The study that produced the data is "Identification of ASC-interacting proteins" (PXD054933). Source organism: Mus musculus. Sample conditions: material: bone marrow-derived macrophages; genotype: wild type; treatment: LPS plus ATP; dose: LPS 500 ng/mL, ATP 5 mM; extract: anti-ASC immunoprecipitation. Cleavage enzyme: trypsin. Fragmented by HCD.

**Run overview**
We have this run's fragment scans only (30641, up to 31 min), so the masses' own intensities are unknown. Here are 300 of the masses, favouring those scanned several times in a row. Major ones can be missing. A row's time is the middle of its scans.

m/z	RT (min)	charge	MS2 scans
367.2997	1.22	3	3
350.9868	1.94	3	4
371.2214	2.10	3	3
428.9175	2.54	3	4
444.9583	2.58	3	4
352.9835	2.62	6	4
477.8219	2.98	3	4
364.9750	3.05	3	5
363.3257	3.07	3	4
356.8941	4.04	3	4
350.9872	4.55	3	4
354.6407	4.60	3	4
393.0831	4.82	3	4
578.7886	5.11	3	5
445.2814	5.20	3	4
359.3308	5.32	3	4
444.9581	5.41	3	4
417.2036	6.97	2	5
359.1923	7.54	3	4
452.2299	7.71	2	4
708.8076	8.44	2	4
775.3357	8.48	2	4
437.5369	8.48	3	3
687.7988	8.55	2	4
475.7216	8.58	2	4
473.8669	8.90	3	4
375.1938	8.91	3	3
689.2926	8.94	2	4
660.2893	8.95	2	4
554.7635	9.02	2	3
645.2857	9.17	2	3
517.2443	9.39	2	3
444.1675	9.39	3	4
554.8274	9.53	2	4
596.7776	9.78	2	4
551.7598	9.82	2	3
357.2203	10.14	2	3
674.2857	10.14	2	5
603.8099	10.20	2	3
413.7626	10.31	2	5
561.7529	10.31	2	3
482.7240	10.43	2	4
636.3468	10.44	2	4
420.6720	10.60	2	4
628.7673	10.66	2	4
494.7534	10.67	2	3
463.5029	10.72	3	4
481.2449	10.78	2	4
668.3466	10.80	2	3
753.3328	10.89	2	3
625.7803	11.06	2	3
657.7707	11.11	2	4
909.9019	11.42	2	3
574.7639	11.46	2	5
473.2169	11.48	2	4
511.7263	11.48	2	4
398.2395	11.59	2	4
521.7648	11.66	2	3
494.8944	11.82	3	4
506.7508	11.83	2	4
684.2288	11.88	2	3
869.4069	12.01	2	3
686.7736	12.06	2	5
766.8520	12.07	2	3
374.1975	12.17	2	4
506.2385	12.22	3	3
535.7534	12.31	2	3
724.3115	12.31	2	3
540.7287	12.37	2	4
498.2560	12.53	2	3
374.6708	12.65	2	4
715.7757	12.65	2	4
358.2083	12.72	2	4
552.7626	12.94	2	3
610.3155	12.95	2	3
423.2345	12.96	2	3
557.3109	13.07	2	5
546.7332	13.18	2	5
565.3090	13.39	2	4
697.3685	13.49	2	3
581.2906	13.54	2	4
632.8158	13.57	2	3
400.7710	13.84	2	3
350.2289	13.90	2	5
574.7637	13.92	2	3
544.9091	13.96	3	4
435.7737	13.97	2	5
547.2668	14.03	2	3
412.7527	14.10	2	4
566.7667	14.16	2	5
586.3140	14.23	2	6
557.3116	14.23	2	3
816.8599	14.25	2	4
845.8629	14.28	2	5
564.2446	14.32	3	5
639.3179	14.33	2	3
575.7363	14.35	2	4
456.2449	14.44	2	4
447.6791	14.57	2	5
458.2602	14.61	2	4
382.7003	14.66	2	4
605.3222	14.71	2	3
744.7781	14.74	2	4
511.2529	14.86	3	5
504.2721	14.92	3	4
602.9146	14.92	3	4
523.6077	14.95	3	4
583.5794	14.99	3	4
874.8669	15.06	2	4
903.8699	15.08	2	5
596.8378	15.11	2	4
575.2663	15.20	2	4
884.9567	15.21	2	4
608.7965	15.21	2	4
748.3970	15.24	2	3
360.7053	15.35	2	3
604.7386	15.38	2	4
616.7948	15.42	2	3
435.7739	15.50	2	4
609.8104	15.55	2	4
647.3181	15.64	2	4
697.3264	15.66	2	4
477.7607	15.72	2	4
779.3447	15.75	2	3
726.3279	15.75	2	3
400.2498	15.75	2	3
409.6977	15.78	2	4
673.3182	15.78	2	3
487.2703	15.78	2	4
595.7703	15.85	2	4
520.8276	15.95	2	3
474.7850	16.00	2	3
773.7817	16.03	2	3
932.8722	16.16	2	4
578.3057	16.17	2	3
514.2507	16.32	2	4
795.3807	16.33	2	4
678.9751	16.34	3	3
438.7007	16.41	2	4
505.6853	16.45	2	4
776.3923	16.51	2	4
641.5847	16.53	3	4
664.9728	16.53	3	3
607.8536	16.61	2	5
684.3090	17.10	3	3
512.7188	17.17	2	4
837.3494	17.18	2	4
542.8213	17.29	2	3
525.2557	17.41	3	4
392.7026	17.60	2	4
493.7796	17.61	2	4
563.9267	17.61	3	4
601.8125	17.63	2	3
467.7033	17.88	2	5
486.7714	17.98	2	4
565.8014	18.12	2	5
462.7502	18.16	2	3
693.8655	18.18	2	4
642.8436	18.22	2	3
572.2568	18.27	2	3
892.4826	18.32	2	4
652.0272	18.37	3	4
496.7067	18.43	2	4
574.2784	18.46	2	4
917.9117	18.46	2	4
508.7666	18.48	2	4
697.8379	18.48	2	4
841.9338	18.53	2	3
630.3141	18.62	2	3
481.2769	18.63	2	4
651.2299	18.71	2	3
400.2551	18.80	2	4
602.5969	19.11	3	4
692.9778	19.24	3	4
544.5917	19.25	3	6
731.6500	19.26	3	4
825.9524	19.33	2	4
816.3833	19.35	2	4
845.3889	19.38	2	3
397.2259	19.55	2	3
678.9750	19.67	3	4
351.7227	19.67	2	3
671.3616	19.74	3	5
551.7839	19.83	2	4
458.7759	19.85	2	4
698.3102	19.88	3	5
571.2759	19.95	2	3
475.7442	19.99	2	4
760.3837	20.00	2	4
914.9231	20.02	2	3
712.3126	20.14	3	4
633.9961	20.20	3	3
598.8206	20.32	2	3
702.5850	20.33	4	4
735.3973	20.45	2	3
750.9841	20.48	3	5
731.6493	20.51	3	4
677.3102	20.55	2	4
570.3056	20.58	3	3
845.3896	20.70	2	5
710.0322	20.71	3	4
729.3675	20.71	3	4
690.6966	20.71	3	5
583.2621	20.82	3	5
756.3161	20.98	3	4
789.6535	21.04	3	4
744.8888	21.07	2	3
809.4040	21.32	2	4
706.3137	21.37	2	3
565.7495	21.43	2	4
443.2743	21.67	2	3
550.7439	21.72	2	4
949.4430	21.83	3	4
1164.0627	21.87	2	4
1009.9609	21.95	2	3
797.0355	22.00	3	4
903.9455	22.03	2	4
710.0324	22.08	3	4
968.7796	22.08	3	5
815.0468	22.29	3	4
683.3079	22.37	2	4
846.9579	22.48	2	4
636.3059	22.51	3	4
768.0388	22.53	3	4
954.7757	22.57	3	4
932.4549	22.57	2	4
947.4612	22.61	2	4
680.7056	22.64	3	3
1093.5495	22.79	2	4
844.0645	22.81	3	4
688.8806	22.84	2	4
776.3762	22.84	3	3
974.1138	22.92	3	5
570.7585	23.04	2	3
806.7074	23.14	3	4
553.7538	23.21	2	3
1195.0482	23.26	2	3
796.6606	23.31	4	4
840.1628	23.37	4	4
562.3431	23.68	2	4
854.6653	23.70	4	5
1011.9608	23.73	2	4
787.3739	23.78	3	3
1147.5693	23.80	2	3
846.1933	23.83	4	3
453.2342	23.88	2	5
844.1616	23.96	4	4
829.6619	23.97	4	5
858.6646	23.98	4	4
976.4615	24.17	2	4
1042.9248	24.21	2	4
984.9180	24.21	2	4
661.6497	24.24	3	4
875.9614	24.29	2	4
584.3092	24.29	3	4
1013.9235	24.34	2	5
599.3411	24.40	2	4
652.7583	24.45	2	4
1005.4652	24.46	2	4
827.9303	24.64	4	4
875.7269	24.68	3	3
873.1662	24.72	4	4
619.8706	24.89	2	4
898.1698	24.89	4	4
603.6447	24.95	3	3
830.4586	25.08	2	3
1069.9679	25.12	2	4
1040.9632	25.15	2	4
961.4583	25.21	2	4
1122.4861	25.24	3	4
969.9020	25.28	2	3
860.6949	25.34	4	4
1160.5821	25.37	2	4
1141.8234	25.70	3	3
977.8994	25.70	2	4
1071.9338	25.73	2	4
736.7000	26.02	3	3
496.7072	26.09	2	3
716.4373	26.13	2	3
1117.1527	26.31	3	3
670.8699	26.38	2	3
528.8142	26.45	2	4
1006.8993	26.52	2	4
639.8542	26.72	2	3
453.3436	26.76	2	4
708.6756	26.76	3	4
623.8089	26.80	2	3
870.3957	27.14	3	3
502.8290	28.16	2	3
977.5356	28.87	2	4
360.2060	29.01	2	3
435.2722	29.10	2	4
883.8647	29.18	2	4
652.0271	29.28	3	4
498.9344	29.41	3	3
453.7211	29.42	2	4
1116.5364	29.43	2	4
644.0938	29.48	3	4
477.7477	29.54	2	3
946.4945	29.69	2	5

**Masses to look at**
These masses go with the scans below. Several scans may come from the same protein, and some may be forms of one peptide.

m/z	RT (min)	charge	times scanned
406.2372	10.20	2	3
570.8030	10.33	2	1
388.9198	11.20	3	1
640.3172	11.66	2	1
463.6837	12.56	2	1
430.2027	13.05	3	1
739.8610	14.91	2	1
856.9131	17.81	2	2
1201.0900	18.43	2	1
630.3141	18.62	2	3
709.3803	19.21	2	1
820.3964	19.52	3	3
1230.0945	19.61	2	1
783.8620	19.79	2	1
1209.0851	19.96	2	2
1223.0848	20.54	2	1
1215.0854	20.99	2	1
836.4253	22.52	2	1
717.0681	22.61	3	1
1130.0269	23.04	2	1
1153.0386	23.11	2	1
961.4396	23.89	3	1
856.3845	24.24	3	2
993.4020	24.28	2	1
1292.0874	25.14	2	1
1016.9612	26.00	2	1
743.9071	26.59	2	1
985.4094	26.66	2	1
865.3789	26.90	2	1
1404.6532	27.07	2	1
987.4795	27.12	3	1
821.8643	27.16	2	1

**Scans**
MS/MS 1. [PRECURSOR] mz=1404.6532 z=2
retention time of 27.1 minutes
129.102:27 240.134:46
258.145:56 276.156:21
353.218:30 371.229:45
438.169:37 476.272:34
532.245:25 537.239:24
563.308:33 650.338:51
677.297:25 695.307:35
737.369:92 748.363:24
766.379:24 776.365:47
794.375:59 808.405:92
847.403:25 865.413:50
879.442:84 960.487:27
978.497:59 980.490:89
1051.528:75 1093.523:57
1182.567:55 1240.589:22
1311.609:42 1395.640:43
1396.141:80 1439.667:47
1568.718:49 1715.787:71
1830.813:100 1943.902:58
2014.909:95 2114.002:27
Shortlist:
1. EKLC[+58.0055]YVALDFEQEMATAASSSSLEK | 90%
From: Actin, cytoplasmic 1 (Actb, P60710) (or a close relative)
Matched peaks:
1830.813 → y17
808.405 → y8
737.369 → y7
980.490 → y10
879.442 → y9
1396.141 → p-NH3++
1051.528 → y11
1715.787 → y16
794.375 → b6
978.497 → b8
1943.902 → y18
1093.523 → b9
258.145 → b2
1182.567 → y12
650.338 → y6
865.413 → b7
1568.718 → y15
776.365 → b6-H2O
1439.667 → y14
240.134 → b2-H2O
371.229 → b3
1395.640 → p-H2O++
1311.609 → y13
438.169 → int LC[+58.0055]Y
695.307 → b5
476.272 → y4
563.308 → y5
353.218 → b3-H2O
129.102 → y1-H2O
2114.002 → y20
960.487 → b8-H2O
677.297 → b5-H2O
532.245 → b4
847.403 → b7-H2O
537.239 → int LC[+58.0055]YV
766.379 → a6
1240.589 → b10
276.156 → y2

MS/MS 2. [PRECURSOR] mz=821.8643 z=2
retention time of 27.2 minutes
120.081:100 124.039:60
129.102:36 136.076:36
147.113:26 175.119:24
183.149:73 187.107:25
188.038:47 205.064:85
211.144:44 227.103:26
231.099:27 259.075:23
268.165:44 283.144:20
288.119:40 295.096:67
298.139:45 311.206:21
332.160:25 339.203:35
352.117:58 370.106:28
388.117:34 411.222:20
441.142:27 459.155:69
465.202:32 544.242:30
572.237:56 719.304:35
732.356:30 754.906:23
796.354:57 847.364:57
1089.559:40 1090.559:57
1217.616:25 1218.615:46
Shortlist:
1. C[+58.0055]PEALFQPSFLGM[+15.9949]E | 90%
From: Actin, cytoplasmic 1 (Actb, P60710) (or a close relative)
Matched peaks:
120.081 → immonium F
459.155 → b4
295.096 → y2
352.117 → y3
847.364 → b7
796.354 → y7
572.237 → b5
298.139 → int PEA
288.119 → y3-CH4SO
719.304 → b6
388.117 → b3
465.202 → y4
544.242 → a5
732.356 → y7-CH4SO
370.106 → b3-H2O
441.142 → b4-H2O
231.099 → y2-CH4SO
332.160 → int PSF
259.075 → b2
411.222 → int PEAL

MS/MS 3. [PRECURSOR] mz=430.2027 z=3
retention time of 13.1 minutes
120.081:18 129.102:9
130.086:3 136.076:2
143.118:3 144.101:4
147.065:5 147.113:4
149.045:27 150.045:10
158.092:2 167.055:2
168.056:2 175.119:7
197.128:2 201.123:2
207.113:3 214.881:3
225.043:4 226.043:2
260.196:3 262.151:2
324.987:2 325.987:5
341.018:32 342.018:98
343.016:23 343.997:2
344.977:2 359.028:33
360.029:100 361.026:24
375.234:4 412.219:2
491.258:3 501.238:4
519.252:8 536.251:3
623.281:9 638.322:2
Shortlist:
1. RSTSSFSC[+58.0055]LSR | 90%
From: Keratin, type II cytoskeletal 2 epidermal (KRT2, P35908, Homo sapiens) (or a close relative), a common contaminant
Matched peaks:
120.081 → immonium F
623.281 → y5
519.252 → b5
175.119 → y1
375.234 → y3
501.238 → b5-H2O
536.251 → y4
491.258 → a5
262.151 → y2
158.092 → y1-NH3

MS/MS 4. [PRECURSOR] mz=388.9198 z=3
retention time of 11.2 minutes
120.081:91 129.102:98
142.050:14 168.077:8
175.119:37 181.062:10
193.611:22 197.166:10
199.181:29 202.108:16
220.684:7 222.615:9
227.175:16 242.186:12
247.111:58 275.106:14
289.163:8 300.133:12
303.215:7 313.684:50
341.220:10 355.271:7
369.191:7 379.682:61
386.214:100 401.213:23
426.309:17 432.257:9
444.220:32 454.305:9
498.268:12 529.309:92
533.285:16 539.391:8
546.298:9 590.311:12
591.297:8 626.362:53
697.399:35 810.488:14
Shortlist:
1. IKIIAPPERK | 99%
From: Actin, cytoplasmic 1 (Actb, P60710) (or a close relative)
Matched peaks:
129.102 → y1-H2O
529.309 → y4
626.362 → y5
313.684 → y5++
697.399 → y6
426.309 → int KIIA
810.488 → y7
242.186 → b2
432.257 → y3
539.391 → b5
355.271 → b3
303.215 → y2

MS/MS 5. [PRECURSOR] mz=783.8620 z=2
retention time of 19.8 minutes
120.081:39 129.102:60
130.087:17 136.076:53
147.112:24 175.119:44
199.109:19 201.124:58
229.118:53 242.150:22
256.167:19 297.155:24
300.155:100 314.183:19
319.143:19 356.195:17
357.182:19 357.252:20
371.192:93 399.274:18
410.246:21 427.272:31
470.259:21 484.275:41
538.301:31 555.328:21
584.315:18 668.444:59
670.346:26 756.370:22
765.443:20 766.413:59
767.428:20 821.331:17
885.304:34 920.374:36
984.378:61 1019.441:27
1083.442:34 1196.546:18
Shortlist:
1. DIAALVVDNGSGM[+15.9949]C[+58.0055]K | 90%
From: Actin, cytoplasmic 1 (Actb, P60710)
Matched peaks:
300.155 → b3
371.192 → b4
984.378 → y9
129.102 → y1-H2O
201.124 → a2
229.118 → b2
484.275 → b5
920.374 → y9-CH4SO
1083.442 → y10
885.304 → y8
1019.441 → y10-CH4SO
147.112 → y1
256.167 → int IAA
130.087 → y1-NH3

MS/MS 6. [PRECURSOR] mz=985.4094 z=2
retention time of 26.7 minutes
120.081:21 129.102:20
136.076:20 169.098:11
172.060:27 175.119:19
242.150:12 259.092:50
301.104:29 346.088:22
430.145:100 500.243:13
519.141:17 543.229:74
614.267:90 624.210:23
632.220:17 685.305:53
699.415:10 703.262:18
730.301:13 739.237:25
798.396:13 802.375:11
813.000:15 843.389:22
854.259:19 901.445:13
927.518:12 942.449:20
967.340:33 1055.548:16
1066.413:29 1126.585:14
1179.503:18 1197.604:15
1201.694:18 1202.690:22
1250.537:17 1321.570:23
Shortlist: unassigned

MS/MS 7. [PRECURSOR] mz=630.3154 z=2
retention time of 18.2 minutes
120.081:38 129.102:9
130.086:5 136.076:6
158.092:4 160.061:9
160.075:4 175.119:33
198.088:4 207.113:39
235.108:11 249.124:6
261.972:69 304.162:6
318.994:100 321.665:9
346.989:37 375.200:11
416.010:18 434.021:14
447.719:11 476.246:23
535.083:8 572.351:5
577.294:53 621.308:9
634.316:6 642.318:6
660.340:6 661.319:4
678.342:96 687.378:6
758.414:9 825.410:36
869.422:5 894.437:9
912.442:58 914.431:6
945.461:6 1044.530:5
Shortlist: none found

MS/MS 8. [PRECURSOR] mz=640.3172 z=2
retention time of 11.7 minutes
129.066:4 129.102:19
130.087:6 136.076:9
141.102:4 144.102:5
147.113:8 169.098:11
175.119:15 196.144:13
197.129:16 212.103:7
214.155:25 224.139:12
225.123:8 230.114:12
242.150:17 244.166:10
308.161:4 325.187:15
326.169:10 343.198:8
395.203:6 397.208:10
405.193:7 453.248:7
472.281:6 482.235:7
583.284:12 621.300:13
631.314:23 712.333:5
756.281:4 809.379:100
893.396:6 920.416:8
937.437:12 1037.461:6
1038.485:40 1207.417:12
Shortlist:
1. QLTQPETSYGR | 99%
From: Drebrin-like protein (Dbnl, Q62418)
Matched peaks:
809.379 → y7
1038.485 → y9
214.155 → a2
631.314 → p-H2O++
242.150 → b2
175.119 → y1
325.187 → b3-H2O
937.437 → y8
583.284 → y5
230.114 → int TQ
224.139 → b2-H2O
326.169 → b3-NH3
136.076 → immonium Y
343.198 → b3
920.416 → y8-NH3
225.123 → b2-NH3
405.193 → y7++
453.248 → b4-H2O
212.103 → int TQ-H2O
482.235 → y4
395.203 → y3

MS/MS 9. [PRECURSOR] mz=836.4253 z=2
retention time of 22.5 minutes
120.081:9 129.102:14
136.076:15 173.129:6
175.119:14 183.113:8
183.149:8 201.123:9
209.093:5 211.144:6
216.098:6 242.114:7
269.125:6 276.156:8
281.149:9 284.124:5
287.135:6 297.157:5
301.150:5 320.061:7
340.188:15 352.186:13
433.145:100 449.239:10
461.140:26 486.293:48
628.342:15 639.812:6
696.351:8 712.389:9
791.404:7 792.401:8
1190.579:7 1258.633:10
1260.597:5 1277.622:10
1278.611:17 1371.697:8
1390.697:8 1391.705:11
Shortlist:
1. NK[Carboxymethyl]LNDLEEALQQAK | 40%
From: Keratin, type II cytoskeletal 2 epidermal (KRT2, P35908, Homo sapiens) (or a close relative), a common contaminant, if the peptide is right
Matched peaks:
129.102 → y1-H2O
1258.633 → y11
201.123 → y2-NH3
1371.697 → y12
301.150 → b2
284.124 → b2-NH3

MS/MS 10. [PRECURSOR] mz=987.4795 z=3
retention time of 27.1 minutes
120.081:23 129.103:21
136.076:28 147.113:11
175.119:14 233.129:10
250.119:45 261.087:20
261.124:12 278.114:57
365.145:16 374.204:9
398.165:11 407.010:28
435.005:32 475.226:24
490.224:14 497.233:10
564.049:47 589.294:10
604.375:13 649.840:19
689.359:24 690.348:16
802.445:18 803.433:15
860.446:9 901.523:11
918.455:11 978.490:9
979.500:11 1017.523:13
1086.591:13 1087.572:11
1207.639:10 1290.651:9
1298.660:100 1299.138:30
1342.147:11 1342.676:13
Shortlist: not identified

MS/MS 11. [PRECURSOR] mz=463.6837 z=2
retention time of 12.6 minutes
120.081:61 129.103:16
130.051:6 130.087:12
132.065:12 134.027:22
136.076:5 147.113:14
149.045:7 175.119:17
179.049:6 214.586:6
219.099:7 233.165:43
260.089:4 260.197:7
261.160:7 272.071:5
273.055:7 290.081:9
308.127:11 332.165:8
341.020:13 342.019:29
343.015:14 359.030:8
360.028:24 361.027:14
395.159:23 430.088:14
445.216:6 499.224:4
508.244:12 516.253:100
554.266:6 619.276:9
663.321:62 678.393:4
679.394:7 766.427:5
Shortlist:
1. [+42.0106]-SC[+58.0055]QISC[+58.0055]K | 90%
From: Keratin, type II cytoskeletal 2 epidermal (KRT2, P35908, Homo sapiens) (or a close relative), a common contaminant
Matched peaks:
395.159 → y3
129.103 → y1-H2O
147.113 → y1
508.244 → y4
130.087 → y1-NH3
308.127 → y2
619.276 → y5-NH3
273.055 → b2-H2O
130.051 → b1

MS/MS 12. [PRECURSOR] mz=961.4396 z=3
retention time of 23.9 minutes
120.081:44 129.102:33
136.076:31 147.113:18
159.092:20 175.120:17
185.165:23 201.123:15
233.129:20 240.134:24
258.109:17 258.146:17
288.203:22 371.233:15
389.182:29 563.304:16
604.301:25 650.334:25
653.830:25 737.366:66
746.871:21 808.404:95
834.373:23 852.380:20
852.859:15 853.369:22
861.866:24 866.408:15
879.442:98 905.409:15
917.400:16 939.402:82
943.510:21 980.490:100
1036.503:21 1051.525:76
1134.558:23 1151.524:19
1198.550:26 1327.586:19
Shortlist: none found

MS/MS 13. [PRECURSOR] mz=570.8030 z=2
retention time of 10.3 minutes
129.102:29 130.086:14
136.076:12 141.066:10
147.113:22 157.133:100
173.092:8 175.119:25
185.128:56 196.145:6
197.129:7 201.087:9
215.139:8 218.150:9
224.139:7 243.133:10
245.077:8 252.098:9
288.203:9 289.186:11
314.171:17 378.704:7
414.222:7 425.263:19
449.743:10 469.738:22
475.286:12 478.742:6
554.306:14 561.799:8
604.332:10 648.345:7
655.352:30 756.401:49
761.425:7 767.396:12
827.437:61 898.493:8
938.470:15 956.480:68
Shortlist:
1. ALEATTEHIR | 99%
From: Talin-1 (Tln1, P26039)
Matched peaks:
157.133 → a2
956.480 → y8
827.437 → y7
185.128 → b2
756.401 → y6
655.352 → y5
175.119 → y1
469.738 → y8-H2O++
425.263 → y3
314.171 → b3
938.470 → y8-H2O
554.306 → y4
243.133 → int LE
288.203 → y2
201.087 → int EA
173.092 → int AT
215.139 → int LE-CO
561.799 → p-H2O++
378.704 → y6++
414.222 → y7++
478.742 → y8++

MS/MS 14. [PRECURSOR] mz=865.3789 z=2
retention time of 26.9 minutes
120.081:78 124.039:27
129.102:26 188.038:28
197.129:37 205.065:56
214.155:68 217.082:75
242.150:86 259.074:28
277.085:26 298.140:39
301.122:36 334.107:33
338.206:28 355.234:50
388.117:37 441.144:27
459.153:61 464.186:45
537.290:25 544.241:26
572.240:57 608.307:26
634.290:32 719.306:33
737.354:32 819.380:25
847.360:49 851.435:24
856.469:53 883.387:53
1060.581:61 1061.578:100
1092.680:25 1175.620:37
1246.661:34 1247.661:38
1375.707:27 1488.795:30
Against scan 2, this peptide measures about 87.03 Da heavier. Recurring here: that scan's b2, b3, b4, b5, b6 and b7. Shifted by that mass: that scan's y7 to 883.387 (y8 here).
Shortlist:
1. C[+58.0055]PEALFQPSFLGM[+15.9949]ES | 80%
2. C[+58.0055]PEALFQP[+15.9949]SFLGMES | 5%
Positional isomers that this scan does not fully resolve.
From: Actin, cytoplasmic 1 (Actb, P60710) (or a close relative)
Matched peaks (top candidate):
120.081 → immonium F
217.082 → y2-H2O
459.153 → b4
572.240 → b5
883.387 → y8
847.360 → b7
298.140 → int PEA
388.117 → b3
334.107 → int GM[+15.9949]E
719.306 → b6
259.074 → b2
441.144 → b4-H2O
544.241 → a5

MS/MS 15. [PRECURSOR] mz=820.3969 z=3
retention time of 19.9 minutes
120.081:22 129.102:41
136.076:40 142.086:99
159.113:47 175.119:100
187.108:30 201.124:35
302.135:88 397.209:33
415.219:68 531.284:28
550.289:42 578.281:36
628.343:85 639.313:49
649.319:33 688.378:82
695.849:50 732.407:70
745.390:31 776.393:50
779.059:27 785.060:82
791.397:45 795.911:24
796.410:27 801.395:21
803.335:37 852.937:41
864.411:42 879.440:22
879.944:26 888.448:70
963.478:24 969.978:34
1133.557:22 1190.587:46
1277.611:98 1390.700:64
Shortlist:
1. K[Carboxymethyl]DLYANTVLSGGTTMYPDIADR | 40%
From: a variant or close relative of Actin, cytoplasmic 1 (Actb, P60710), if the peptide is right
Matched peaks:
175.119 → y1
302.135 → b2
415.219 → b3
159.113 → a1
550.289 → a4
864.411 → b7
136.076 → immonium Y
578.281 → b4
649.319 → b5
397.209 → b3-H2O
963.478 → b8

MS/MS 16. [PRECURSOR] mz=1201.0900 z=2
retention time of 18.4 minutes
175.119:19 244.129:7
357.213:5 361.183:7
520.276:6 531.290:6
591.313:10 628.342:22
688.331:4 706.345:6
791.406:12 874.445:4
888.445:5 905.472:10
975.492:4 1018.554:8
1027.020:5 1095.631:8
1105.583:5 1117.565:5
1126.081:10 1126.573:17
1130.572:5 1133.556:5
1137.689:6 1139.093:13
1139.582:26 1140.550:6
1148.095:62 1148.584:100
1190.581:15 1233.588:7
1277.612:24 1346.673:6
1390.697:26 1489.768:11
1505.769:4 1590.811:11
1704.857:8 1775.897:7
Shortlist:
1. KDLYANTVLSGGTTMYPDIADR | 90%
From: a variant or close relative of Actin, cytoplasmic 1 (Actb, P60710)
Matched peaks:
175.119 → y1
905.472 → b8
591.313 → b5
1018.554 → b9
361.183 → y3
244.129 → b2
520.276 → b4
357.213 → b3
1105.583 → b10
888.445 → b8-NH3
688.331 → b6-NH3

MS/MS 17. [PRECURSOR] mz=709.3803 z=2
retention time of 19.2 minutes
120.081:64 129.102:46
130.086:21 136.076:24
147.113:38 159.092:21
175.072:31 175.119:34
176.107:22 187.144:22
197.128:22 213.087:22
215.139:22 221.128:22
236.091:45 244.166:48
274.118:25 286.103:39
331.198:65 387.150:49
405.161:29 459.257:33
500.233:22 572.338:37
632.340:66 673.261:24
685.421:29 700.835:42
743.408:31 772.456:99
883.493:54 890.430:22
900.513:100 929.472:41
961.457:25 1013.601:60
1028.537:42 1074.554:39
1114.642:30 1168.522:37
Shortlist:
1. SSETLQSIIQSPK | 99%
From: Pyrin and HIN domain-containing protein 1 (Pyhin1, Q8BV49)
Matched peaks:
900.513 → y8
772.456 → y7
331.198 → y3
1013.601 → y9
883.493 → y8-NH3
387.150 → b4-H2O
244.166 → y2
129.102 → y1-H2O
286.103 → b3-H2O
147.113 → y1
572.338 → y5
459.257 → y4
175.072 → b2
1114.642 → y10
685.421 → y6
405.161 → b4
215.139 → int TL
500.233 → b5-H2O
197.128 → int TL-H2O
187.144 → int TL-CO
130.086 → y1-NH3

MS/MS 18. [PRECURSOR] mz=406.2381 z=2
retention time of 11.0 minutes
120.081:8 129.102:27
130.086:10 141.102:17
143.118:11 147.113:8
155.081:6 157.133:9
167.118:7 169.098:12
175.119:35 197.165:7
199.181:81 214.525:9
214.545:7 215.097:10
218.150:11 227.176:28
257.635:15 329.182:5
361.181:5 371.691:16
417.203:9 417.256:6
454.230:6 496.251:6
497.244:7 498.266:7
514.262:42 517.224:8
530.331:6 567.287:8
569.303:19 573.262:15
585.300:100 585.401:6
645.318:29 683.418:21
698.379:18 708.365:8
Shortlist:
1. IIAPP[Oxidation]ER | 60%
2. IIAP[Oxidation]PER | 10%
Positional isomers that this scan does not fully resolve.
From: Actin, cytoplasmic 1 (Actb, P60710) (or a close relative), if the peptide is right
Matched peaks (top candidate):
585.300 → y5
199.181 → a2
514.262 → y4
175.119 → y1
227.176 → b2
698.379 → y6
141.102 → int AP-CO
257.635 → y4++
169.098 → int AP
567.287 → y5-H2O
496.251 → y4-H2O

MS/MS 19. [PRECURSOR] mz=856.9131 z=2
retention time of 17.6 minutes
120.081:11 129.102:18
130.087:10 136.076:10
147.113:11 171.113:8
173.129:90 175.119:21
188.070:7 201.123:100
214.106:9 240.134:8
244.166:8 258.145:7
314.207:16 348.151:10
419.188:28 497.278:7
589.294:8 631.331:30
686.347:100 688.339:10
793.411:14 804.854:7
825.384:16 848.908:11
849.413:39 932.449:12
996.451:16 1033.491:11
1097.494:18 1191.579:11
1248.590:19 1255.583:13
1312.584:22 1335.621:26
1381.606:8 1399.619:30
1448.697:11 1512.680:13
Shortlist:
1. TVLSGGTTM[Oxidation]YPDIADR | 99%
From: a variant or close relative of Actin, cytoplasmic 1 (Actb, P60710)
Matched peaks:
201.123 → b2
686.347 → y6
173.129 → a2
849.413 → y7
1399.619 → y13
1335.621 → y13-CH4SO
1312.584 → y12
175.119 → y1
1248.590 → y12-CH4SO
1097.494 → y9
314.207 → b3
996.451 → y8
932.449 → y8-CH4SO
1033.491 → y9-CH4SO
1448.697 → y14-CH4SO
136.076 → immonium Y
589.294 → y5
240.134 → int LSG-H2O
1381.606 → y13-H2O
258.145 → int LSG

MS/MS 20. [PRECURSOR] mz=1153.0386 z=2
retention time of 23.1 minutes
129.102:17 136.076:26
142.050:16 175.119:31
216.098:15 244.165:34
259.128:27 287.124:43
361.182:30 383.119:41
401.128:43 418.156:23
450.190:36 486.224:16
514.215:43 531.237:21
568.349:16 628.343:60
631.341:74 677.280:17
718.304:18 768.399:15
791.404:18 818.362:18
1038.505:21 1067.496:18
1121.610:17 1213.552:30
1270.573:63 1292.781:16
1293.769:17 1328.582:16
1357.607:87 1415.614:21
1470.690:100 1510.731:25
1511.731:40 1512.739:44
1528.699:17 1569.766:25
Shortlist:
1. DLYANTVLSGGTTM[Dioxidation]YPDIADR | 40%
From: a variant or close relative of Actin, cytoplasmic 1 (Actb, P60710), if the peptide is right
Matched peaks:
175.119 → y1
361.182 → y3
136.076 → immonium Y
1415.614 → y13
1528.699 → y14
1328.582 → y12

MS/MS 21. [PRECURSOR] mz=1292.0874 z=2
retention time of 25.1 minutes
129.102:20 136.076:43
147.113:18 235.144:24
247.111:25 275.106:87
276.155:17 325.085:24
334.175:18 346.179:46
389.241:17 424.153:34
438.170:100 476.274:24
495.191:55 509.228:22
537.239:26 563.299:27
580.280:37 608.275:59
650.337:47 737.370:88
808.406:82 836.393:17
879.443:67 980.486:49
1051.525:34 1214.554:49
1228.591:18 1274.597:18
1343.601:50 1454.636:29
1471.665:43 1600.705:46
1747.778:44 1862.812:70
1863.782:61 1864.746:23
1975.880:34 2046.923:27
Shortlist:
1. LC[+58.0055]YVALDFEQEM[+31.9898]ATAASSSSLEK | 40%
From: Actin, cytoplasmic 1 (Actb, P60710) (or a close relative), if the peptide is right
Matched peaks:
438.170 → b3
737.370 → y7
275.106 → b2
808.406 → y8
1862.812 → y17
879.443 → y9
608.275 → b5
495.191 → int C[+58.0055]YVA
1343.601 → y13
980.486 → y10
1214.554 → y12
650.337 → y6
1600.705 → y15
1747.778 → y16
1471.665 → y14
136.076 → immonium Y
580.280 → a5
1051.525 → y11
1975.880 → y18
424.153 → int C[+58.0055]YV
1454.636 → y14-NH3
2046.923 → y19
563.299 → y5
537.239 → b4
247.111 → a2
325.085 → int C[+58.0055]Y
476.274 → y4
129.102 → y1-H2O
334.175 → int YVA
147.113 → y1
836.393 → b7
389.241 → y3
276.155 → y2

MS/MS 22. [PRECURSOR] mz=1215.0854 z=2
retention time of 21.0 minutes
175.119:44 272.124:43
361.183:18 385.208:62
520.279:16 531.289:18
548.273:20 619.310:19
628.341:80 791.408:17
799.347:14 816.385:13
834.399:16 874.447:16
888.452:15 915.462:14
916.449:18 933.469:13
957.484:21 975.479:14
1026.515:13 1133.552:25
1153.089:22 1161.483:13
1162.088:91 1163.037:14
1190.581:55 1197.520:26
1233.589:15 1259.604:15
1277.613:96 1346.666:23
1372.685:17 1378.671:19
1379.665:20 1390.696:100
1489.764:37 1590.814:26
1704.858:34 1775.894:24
Shortlist:
1. K[Formyl]DLYANTVLSGGTTMYPDIADR | 40%
From: a variant or close relative of Actin, cytoplasmic 1 (Actb, P60710), if the peptide is right
Matched peaks:
385.208 → b3
175.119 → y1
272.124 → b2
548.273 → b4
619.310 → b5
916.449 → b8-NH3
361.183 → y3
834.399 → b7
520.279 → a4
915.462 → b8-H2O
933.469 → b8
816.385 → b7-H2O

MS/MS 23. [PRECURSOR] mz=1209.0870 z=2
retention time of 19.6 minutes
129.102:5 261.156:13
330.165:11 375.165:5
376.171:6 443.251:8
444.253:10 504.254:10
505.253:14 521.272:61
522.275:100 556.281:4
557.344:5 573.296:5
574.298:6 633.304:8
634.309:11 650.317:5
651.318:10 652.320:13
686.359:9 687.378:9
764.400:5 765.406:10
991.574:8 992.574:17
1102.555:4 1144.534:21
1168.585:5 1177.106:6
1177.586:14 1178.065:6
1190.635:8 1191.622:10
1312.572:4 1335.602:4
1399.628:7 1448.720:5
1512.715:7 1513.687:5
Relative to scan 19, this peptide measures about 704.35 Da heavier. The peaks in common include scan 19's y6, y12 and y13.
Shortlist:
1. KDLYANTVLSGGTTM[Oxidation]YPDIADR | 60%
From: a variant or close relative of Actin, cytoplasmic 1 (Actb, P60710), if the peptide is right
Matched peaks:
652.320 → b13-NH3++
686.359 → y6
1512.715 → y14
1399.628 → y13
574.298 → b5-NH3
573.296 → b5-H2O
1312.572 → y12

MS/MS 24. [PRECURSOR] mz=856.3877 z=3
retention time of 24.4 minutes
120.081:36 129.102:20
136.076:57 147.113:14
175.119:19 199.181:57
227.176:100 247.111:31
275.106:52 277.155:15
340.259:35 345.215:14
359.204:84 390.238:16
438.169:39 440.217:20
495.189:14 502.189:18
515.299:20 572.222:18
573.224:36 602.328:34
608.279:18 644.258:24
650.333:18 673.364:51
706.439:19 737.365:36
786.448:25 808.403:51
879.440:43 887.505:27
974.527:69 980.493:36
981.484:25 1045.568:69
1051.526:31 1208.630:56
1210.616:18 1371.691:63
Relative to scan 1, the neutral mass is about 241.15 Da lighter. The peaks in common include scan 1's y6, y7, y8, y9, y10 and y11.
Shortlist:
1. LC[+58.0055]YVALDFEQEM[+15.9949]ATAASSSSLEK | 90%
From: Actin, cytoplasmic 1 (Actb, P60710) (or a close relative)
Matched peaks:
136.076 → immonium Y
275.106 → b2
808.403 → y8
879.440 → y9
438.169 → b3
737.365 → y7
980.493 → y10
120.081 → immonium F
247.111 → a2
1051.526 → y11
129.102 → y1-H2O
650.333 → y6
608.279 → b5
495.189 → int C[+58.0055]YVA
147.113 → y1

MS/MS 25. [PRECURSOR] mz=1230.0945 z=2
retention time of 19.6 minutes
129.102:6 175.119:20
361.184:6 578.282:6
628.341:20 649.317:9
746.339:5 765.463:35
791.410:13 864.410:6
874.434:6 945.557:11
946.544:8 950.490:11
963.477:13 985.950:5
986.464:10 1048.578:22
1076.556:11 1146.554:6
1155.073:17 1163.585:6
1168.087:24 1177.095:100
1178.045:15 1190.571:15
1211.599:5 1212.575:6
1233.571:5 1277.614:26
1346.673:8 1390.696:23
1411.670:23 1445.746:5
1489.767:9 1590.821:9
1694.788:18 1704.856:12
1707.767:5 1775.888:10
Shortlist:
1. K[Carboxymethyl]DLYANTVLSGGTTMYPDIADR | 25%
From: a variant or close relative of Actin, cytoplasmic 1 (Actb, P60710), if the peptide is right
Matched peaks:
175.119 → y1
963.477 → b8
1076.556 → b9
649.317 → b5
864.410 → b7
1163.585 → b10
578.282 → b4
361.184 → y3
1146.554 → b10-NH3
746.339 → b6-NH3

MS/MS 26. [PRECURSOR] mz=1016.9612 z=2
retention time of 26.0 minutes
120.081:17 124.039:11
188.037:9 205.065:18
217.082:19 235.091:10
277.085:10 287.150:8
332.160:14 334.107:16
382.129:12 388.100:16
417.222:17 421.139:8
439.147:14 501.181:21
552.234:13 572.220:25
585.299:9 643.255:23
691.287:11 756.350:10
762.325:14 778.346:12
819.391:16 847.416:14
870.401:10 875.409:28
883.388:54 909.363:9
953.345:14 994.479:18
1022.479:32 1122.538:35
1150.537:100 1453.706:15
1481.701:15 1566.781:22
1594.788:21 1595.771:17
Shortlist:
1. FRC[+58.0055]PEALFQPSFLGM[+15.9949]ES | 90%
From: Actin, cytoplasmic 1 (Actb, P60710) (or a close relative)
Matched peaks:
1150.537 → b9
883.388 → y8
1122.538 → a9
1022.479 → b8
875.409 → b7
1566.781 → a13
1594.788 → b13
217.082 → y2-H2O
205.065 → int GM[+15.9949]
994.479 → a8
120.081 → immonium F
334.107 → int GM[+15.9949]E
819.391 → y8-CH4SO
1481.701 → b12
439.147 → y4
762.325 → b6
847.416 → a7
332.160 → int PSF
552.234 → y5
382.129 → y3
691.287 → b5
235.091 → y2
277.085 → int M[+15.9949]E
421.139 → y4-H2O
287.150 → b2-NH3

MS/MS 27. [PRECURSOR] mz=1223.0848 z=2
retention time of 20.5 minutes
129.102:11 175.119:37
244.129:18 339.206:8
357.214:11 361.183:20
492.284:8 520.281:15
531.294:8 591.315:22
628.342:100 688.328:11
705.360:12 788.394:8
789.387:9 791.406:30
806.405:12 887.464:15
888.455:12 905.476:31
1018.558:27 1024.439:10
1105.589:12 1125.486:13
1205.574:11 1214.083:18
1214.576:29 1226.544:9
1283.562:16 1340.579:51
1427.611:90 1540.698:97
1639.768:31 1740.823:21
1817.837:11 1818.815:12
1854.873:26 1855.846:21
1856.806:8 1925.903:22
Shortlist:
1. KDLYANTVLSGGTT[Formyl]M[Oxidation]YPDIADR | 45%
From: a variant or close relative of Actin, cytoplasmic 1 (Actb, P60710), if the peptide is right
Matched peaks:
1540.698 → y14
1427.611 → y13
1340.579 → y12
175.119 → y1
1639.768 → y15
905.476 → b8
1214.576 → p-NH3++
1018.558 → b9
1854.873 → y17
591.315 → b5
1925.903 → y18
1740.823 → y16
361.183 → y3
1214.083 → p-H2O++
244.129 → b2
1283.562 → y11
520.281 → b4
887.464 → b8-H2O
1125.486 → y9
1105.589 → b10
888.455 → b8-NH3
705.360 → b6
806.405 → b7
688.328 → b6-NH3
357.214 → b3
789.387 → b7-NH3
1226.544 → y10
788.394 → b7-H2O
339.206 → b3-H2O
492.284 → a4

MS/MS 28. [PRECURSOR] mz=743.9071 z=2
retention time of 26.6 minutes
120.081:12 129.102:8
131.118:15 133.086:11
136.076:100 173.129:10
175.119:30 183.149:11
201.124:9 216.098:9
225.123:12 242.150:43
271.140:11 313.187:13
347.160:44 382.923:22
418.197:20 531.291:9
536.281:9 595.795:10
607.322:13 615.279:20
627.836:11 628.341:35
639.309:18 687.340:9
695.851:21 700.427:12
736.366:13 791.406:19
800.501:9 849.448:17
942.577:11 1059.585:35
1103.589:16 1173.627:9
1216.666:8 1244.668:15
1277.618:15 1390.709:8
Shortlist:
1. AAQLC[+58.0055]AAALAAVLSR | 90%
From: Hexokinase-3 (Hk3, Q3TRM8)
Matched peaks:
175.119 → y1
1103.589 → y11
942.577 → y10
271.140 → b3
800.501 → y8
1216.666 → y12

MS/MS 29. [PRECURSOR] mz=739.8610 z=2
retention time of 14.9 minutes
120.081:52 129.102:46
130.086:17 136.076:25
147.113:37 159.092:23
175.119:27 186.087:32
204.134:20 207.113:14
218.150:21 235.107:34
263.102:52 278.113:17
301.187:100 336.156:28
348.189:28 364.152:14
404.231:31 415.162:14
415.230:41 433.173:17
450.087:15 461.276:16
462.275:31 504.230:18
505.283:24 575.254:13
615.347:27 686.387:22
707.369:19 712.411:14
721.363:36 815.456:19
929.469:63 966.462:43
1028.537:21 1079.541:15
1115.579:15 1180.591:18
Shortlist:
1. FDTSVDQASINPGK | 99%
From: Hexokinase-3 (Hk3, Q3TRM8)
Matched peaks:
301.187 → y3
929.469 → y9
120.081 → immonium F
263.102 → b2
129.102 → y1-H2O
415.230 → y4
147.113 → y1
235.107 → a2
336.156 → a3
615.347 → y6
686.387 → y7
1028.537 → y10
204.134 → y2
433.173 → b4-H2O
130.086 → y1-NH3
1115.579 → y11
364.152 → b3

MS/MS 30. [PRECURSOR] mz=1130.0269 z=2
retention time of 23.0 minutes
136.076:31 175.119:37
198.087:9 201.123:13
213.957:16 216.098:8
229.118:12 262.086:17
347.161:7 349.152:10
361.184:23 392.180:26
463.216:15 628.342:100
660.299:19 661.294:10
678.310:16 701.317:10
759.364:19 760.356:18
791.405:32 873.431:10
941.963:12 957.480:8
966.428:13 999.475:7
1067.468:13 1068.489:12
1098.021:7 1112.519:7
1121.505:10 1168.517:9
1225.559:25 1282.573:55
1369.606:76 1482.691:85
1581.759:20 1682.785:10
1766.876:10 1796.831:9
Shortlist:
1. DLYANTVLSGGTT[Formyl]M[Oxidation]YPGIADR | 40%
2. DLYANTVLSGGTT[Formyl]M[Oxidation]YPGLADR | 40%
The I/L forms fit the peaks equally well.
From: Actin, cytoplasmic 1 (Actb, P60710) (or a close relative)
Matched peaks (top candidate):
628.342 → y6
1482.691 → y14
1369.606 → y13
1282.573 → y12
175.119 → y1
791.405 → y7
136.076 → immonium Y
392.180 → b3
1225.559 → y11
361.184 → y3
1581.759 → y15
660.299 → b6-H2O
759.364 → b7-H2O
760.356 → b7-NH3
678.310 → b6
463.216 → b4
201.123 → a2
229.118 → b2
873.431 → b8-NH3
349.152 → int YAN
198.087 → int NT-H2O
216.098 → int NT

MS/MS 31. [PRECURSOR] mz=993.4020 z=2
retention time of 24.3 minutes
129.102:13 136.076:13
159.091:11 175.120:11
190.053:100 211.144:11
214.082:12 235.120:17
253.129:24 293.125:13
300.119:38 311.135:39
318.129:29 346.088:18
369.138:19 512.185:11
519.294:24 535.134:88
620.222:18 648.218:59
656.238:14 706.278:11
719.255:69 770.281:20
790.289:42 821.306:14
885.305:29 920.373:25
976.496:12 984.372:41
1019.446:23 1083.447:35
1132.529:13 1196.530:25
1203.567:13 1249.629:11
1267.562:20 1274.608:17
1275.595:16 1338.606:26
Compared with scan 5, the neutral mass is about 419.08 Da heavier. Recurring here: that scan's y8, y9 and y10. Shifted by that mass: scan 5's b4 to 790.289 (b7 here).
Shortlist:
1. [+42.0106]-M[+15.9949]DDDIAALVVDNGSGM[+15.9949]C[+58.0055]K | 90%
From: Actin, cytoplasmic 1 (Actb, P60710)
Matched peaks:
190.053 → b1
535.134 → b4
719.255 → b6
648.218 → b5
790.289 → b7
984.372 → y9
1083.447 → y10
885.305 → y8
1338.606 → y13
920.373 → y9-CH4SO
1196.530 → y11
1019.446 → y10-CH4SO
1267.562 → y12
770.281 → y7
620.222 → a5
346.088 → int DDD
1274.608 → y13-CH4SO
821.306 → y8-CH4SO
656.238 → y6
129.102 → y1-H2O
1203.567 → y12-CH4SO
1132.529 → y11-CH4SO
512.185 → y4
706.278 → y7-CH4SO

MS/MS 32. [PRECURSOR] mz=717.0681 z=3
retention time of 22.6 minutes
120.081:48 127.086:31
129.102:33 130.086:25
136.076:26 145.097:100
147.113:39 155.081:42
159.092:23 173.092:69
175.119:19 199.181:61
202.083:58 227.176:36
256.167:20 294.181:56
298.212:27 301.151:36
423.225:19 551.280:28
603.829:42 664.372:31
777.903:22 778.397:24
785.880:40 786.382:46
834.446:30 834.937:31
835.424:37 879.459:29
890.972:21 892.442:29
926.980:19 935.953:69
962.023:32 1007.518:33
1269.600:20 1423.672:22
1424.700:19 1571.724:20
Shortlist:
1. LLAALLEDEGGNGRPLLQAAK | 90%
From: Talin-1 (Tln1, P26039)
Matched peaks:
145.097 → y3++
199.181 → a2
147.113 → y1
227.176 → b2
129.102 → y1-H2O
962.023 → y19++
834.446 → y16++
298.212 → b3
130.086 → y1-NH3
777.903 → y15++
890.972 → y17++
256.167 → int LAA

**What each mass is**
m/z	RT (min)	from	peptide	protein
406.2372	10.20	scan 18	IIAPP[Oxidation]ER (uncertain)	Actb (or a close relative), if the peptide is right
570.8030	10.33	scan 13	ALEATTEHIR	Tln1
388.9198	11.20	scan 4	IKIIAPPERK	Actb (or a close relative)
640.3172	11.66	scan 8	QLTQPETSYGR	Dbnl
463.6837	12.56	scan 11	[+42.0106]-SC[+58.0055]QISC[+58.0055]K	KRT2 of Homo sapiens (or a close relative), a contaminant
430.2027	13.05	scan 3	RSTSSFSC[+58.0055]LSR	KRT2 of Homo sapiens (or a close relative), a contaminant
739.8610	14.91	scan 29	FDTSVDQASINPGK	Hk3
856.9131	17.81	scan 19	TVLSGGTTM[Oxidation]YPDIADR	a variant or close relative of Actb
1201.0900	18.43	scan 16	KDLYANTVLSGGTTMYPDIADR	a variant or close relative of Actb
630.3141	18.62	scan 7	not assigned	-
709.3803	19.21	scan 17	SSETLQSIIQSPK	Pyhin1
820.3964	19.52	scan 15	K[Carboxymethyl]DLYANTVLSGGTTMYPDIADR (only a guess)	a variant or close relative of Actb, if the peptide is right
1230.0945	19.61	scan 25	K[Carboxymethyl]DLYANTVLSGGTTMYPDIADR (only a guess)	a variant or close relative of Actb, if the peptide is right
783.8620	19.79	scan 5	DIAALVVDNGSGM[+15.9949]C[+58.0055]K	Actb
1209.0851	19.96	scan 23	KDLYANTVLSGGTTM[Oxidation]YPDIADR (uncertain)	a variant or close relative of Actb, if the peptide is right
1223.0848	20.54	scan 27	KDLYANTVLSGGTT[Formyl]M[Oxidation]YPDIADR (only a guess)	a variant or close relative of Actb, if the peptide is right
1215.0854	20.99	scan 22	K[Formyl]DLYANTVLSGGTTMYPDIADR (only a guess)	a variant or close relative of Actb, if the peptide is right
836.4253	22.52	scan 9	NK[Carboxymethyl]LNDLEEALQQAK (only a guess)	KRT2 of Homo sapiens (or a close relative), a contaminant, if the peptide is right
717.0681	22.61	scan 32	LLAALLEDEGGNGRPLLQAAK	Tln1
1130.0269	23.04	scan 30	DLYANTVLSGGTT[Formyl]M[Oxidation]YPGIADR (I or L uncertain)	Actb (or a close relative)
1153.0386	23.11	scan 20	DLYANTVLSGGTTM[Dioxidation]YPDIADR (only a guess)	a variant or close relative of Actb, if the peptide is right
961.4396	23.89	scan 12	not assigned	-
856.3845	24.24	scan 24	LC[+58.0055]YVALDFEQEM[+15.9949]ATAASSSSLEK	Actb (or a close relative)
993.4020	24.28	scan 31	[+42.0106]-M[+15.9949]DDDIAALVVDNGSGM[+15.9949]C[+58.0055]K	Actb
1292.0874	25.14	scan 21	LC[+58.0055]YVALDFEQEM[+31.9898]ATAASSSSLEK (only a guess)	Actb (or a close relative), if the peptide is right
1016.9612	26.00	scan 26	FRC[+58.0055]PEALFQPSFLGM[+15.9949]ES	Actb (or a close relative)
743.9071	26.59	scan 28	AAQLC[+58.0055]AAALAAVLSR	Hk3
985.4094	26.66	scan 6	not assigned	-
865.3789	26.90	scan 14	C[+58.0055]PEALFQPSFLGM[+15.9949]ES (site uncertain)	Actb (or a close relative)
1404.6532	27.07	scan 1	EKLC[+58.0055]YVALDFEQEMATAASSSSLEK	Actb (or a close relative)
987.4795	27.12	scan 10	not assigned	-
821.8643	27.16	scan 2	C[+58.0055]PEALFQPSFLGM[+15.9949]E	Actb (or a close relative)

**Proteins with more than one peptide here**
- Scans 1, 2, 4, 5, 14, 16, 19, 24, 26, 30 and 31: 11 peptides of Actin, cytoplasmic 1 (Actb, P60710) or of its close relatives. Scans 15, 18, 20, 21, 22, 23, 25 and 27 may belong here too.
- Scans 3 and 11: 2 peptides of Keratin, type II cytoskeletal 2 epidermal (KRT2, P35908, Homo sapiens), a common contaminant. These scans cover residues 2-8 and 35-45 of its 639 residues. Scan 9 may belong here too.
- Scans 13 and 32: 2 peptides of Talin-1 (Tln1, P26039). These scans cover residues 593-613 and 2145-2154 of its 2541 residues.
- Scans 28 and 29: 2 peptides of Hexokinase-3 (Hk3, Q3TRM8). These scans cover residues 393-407 and 730-743 of its 922 residues.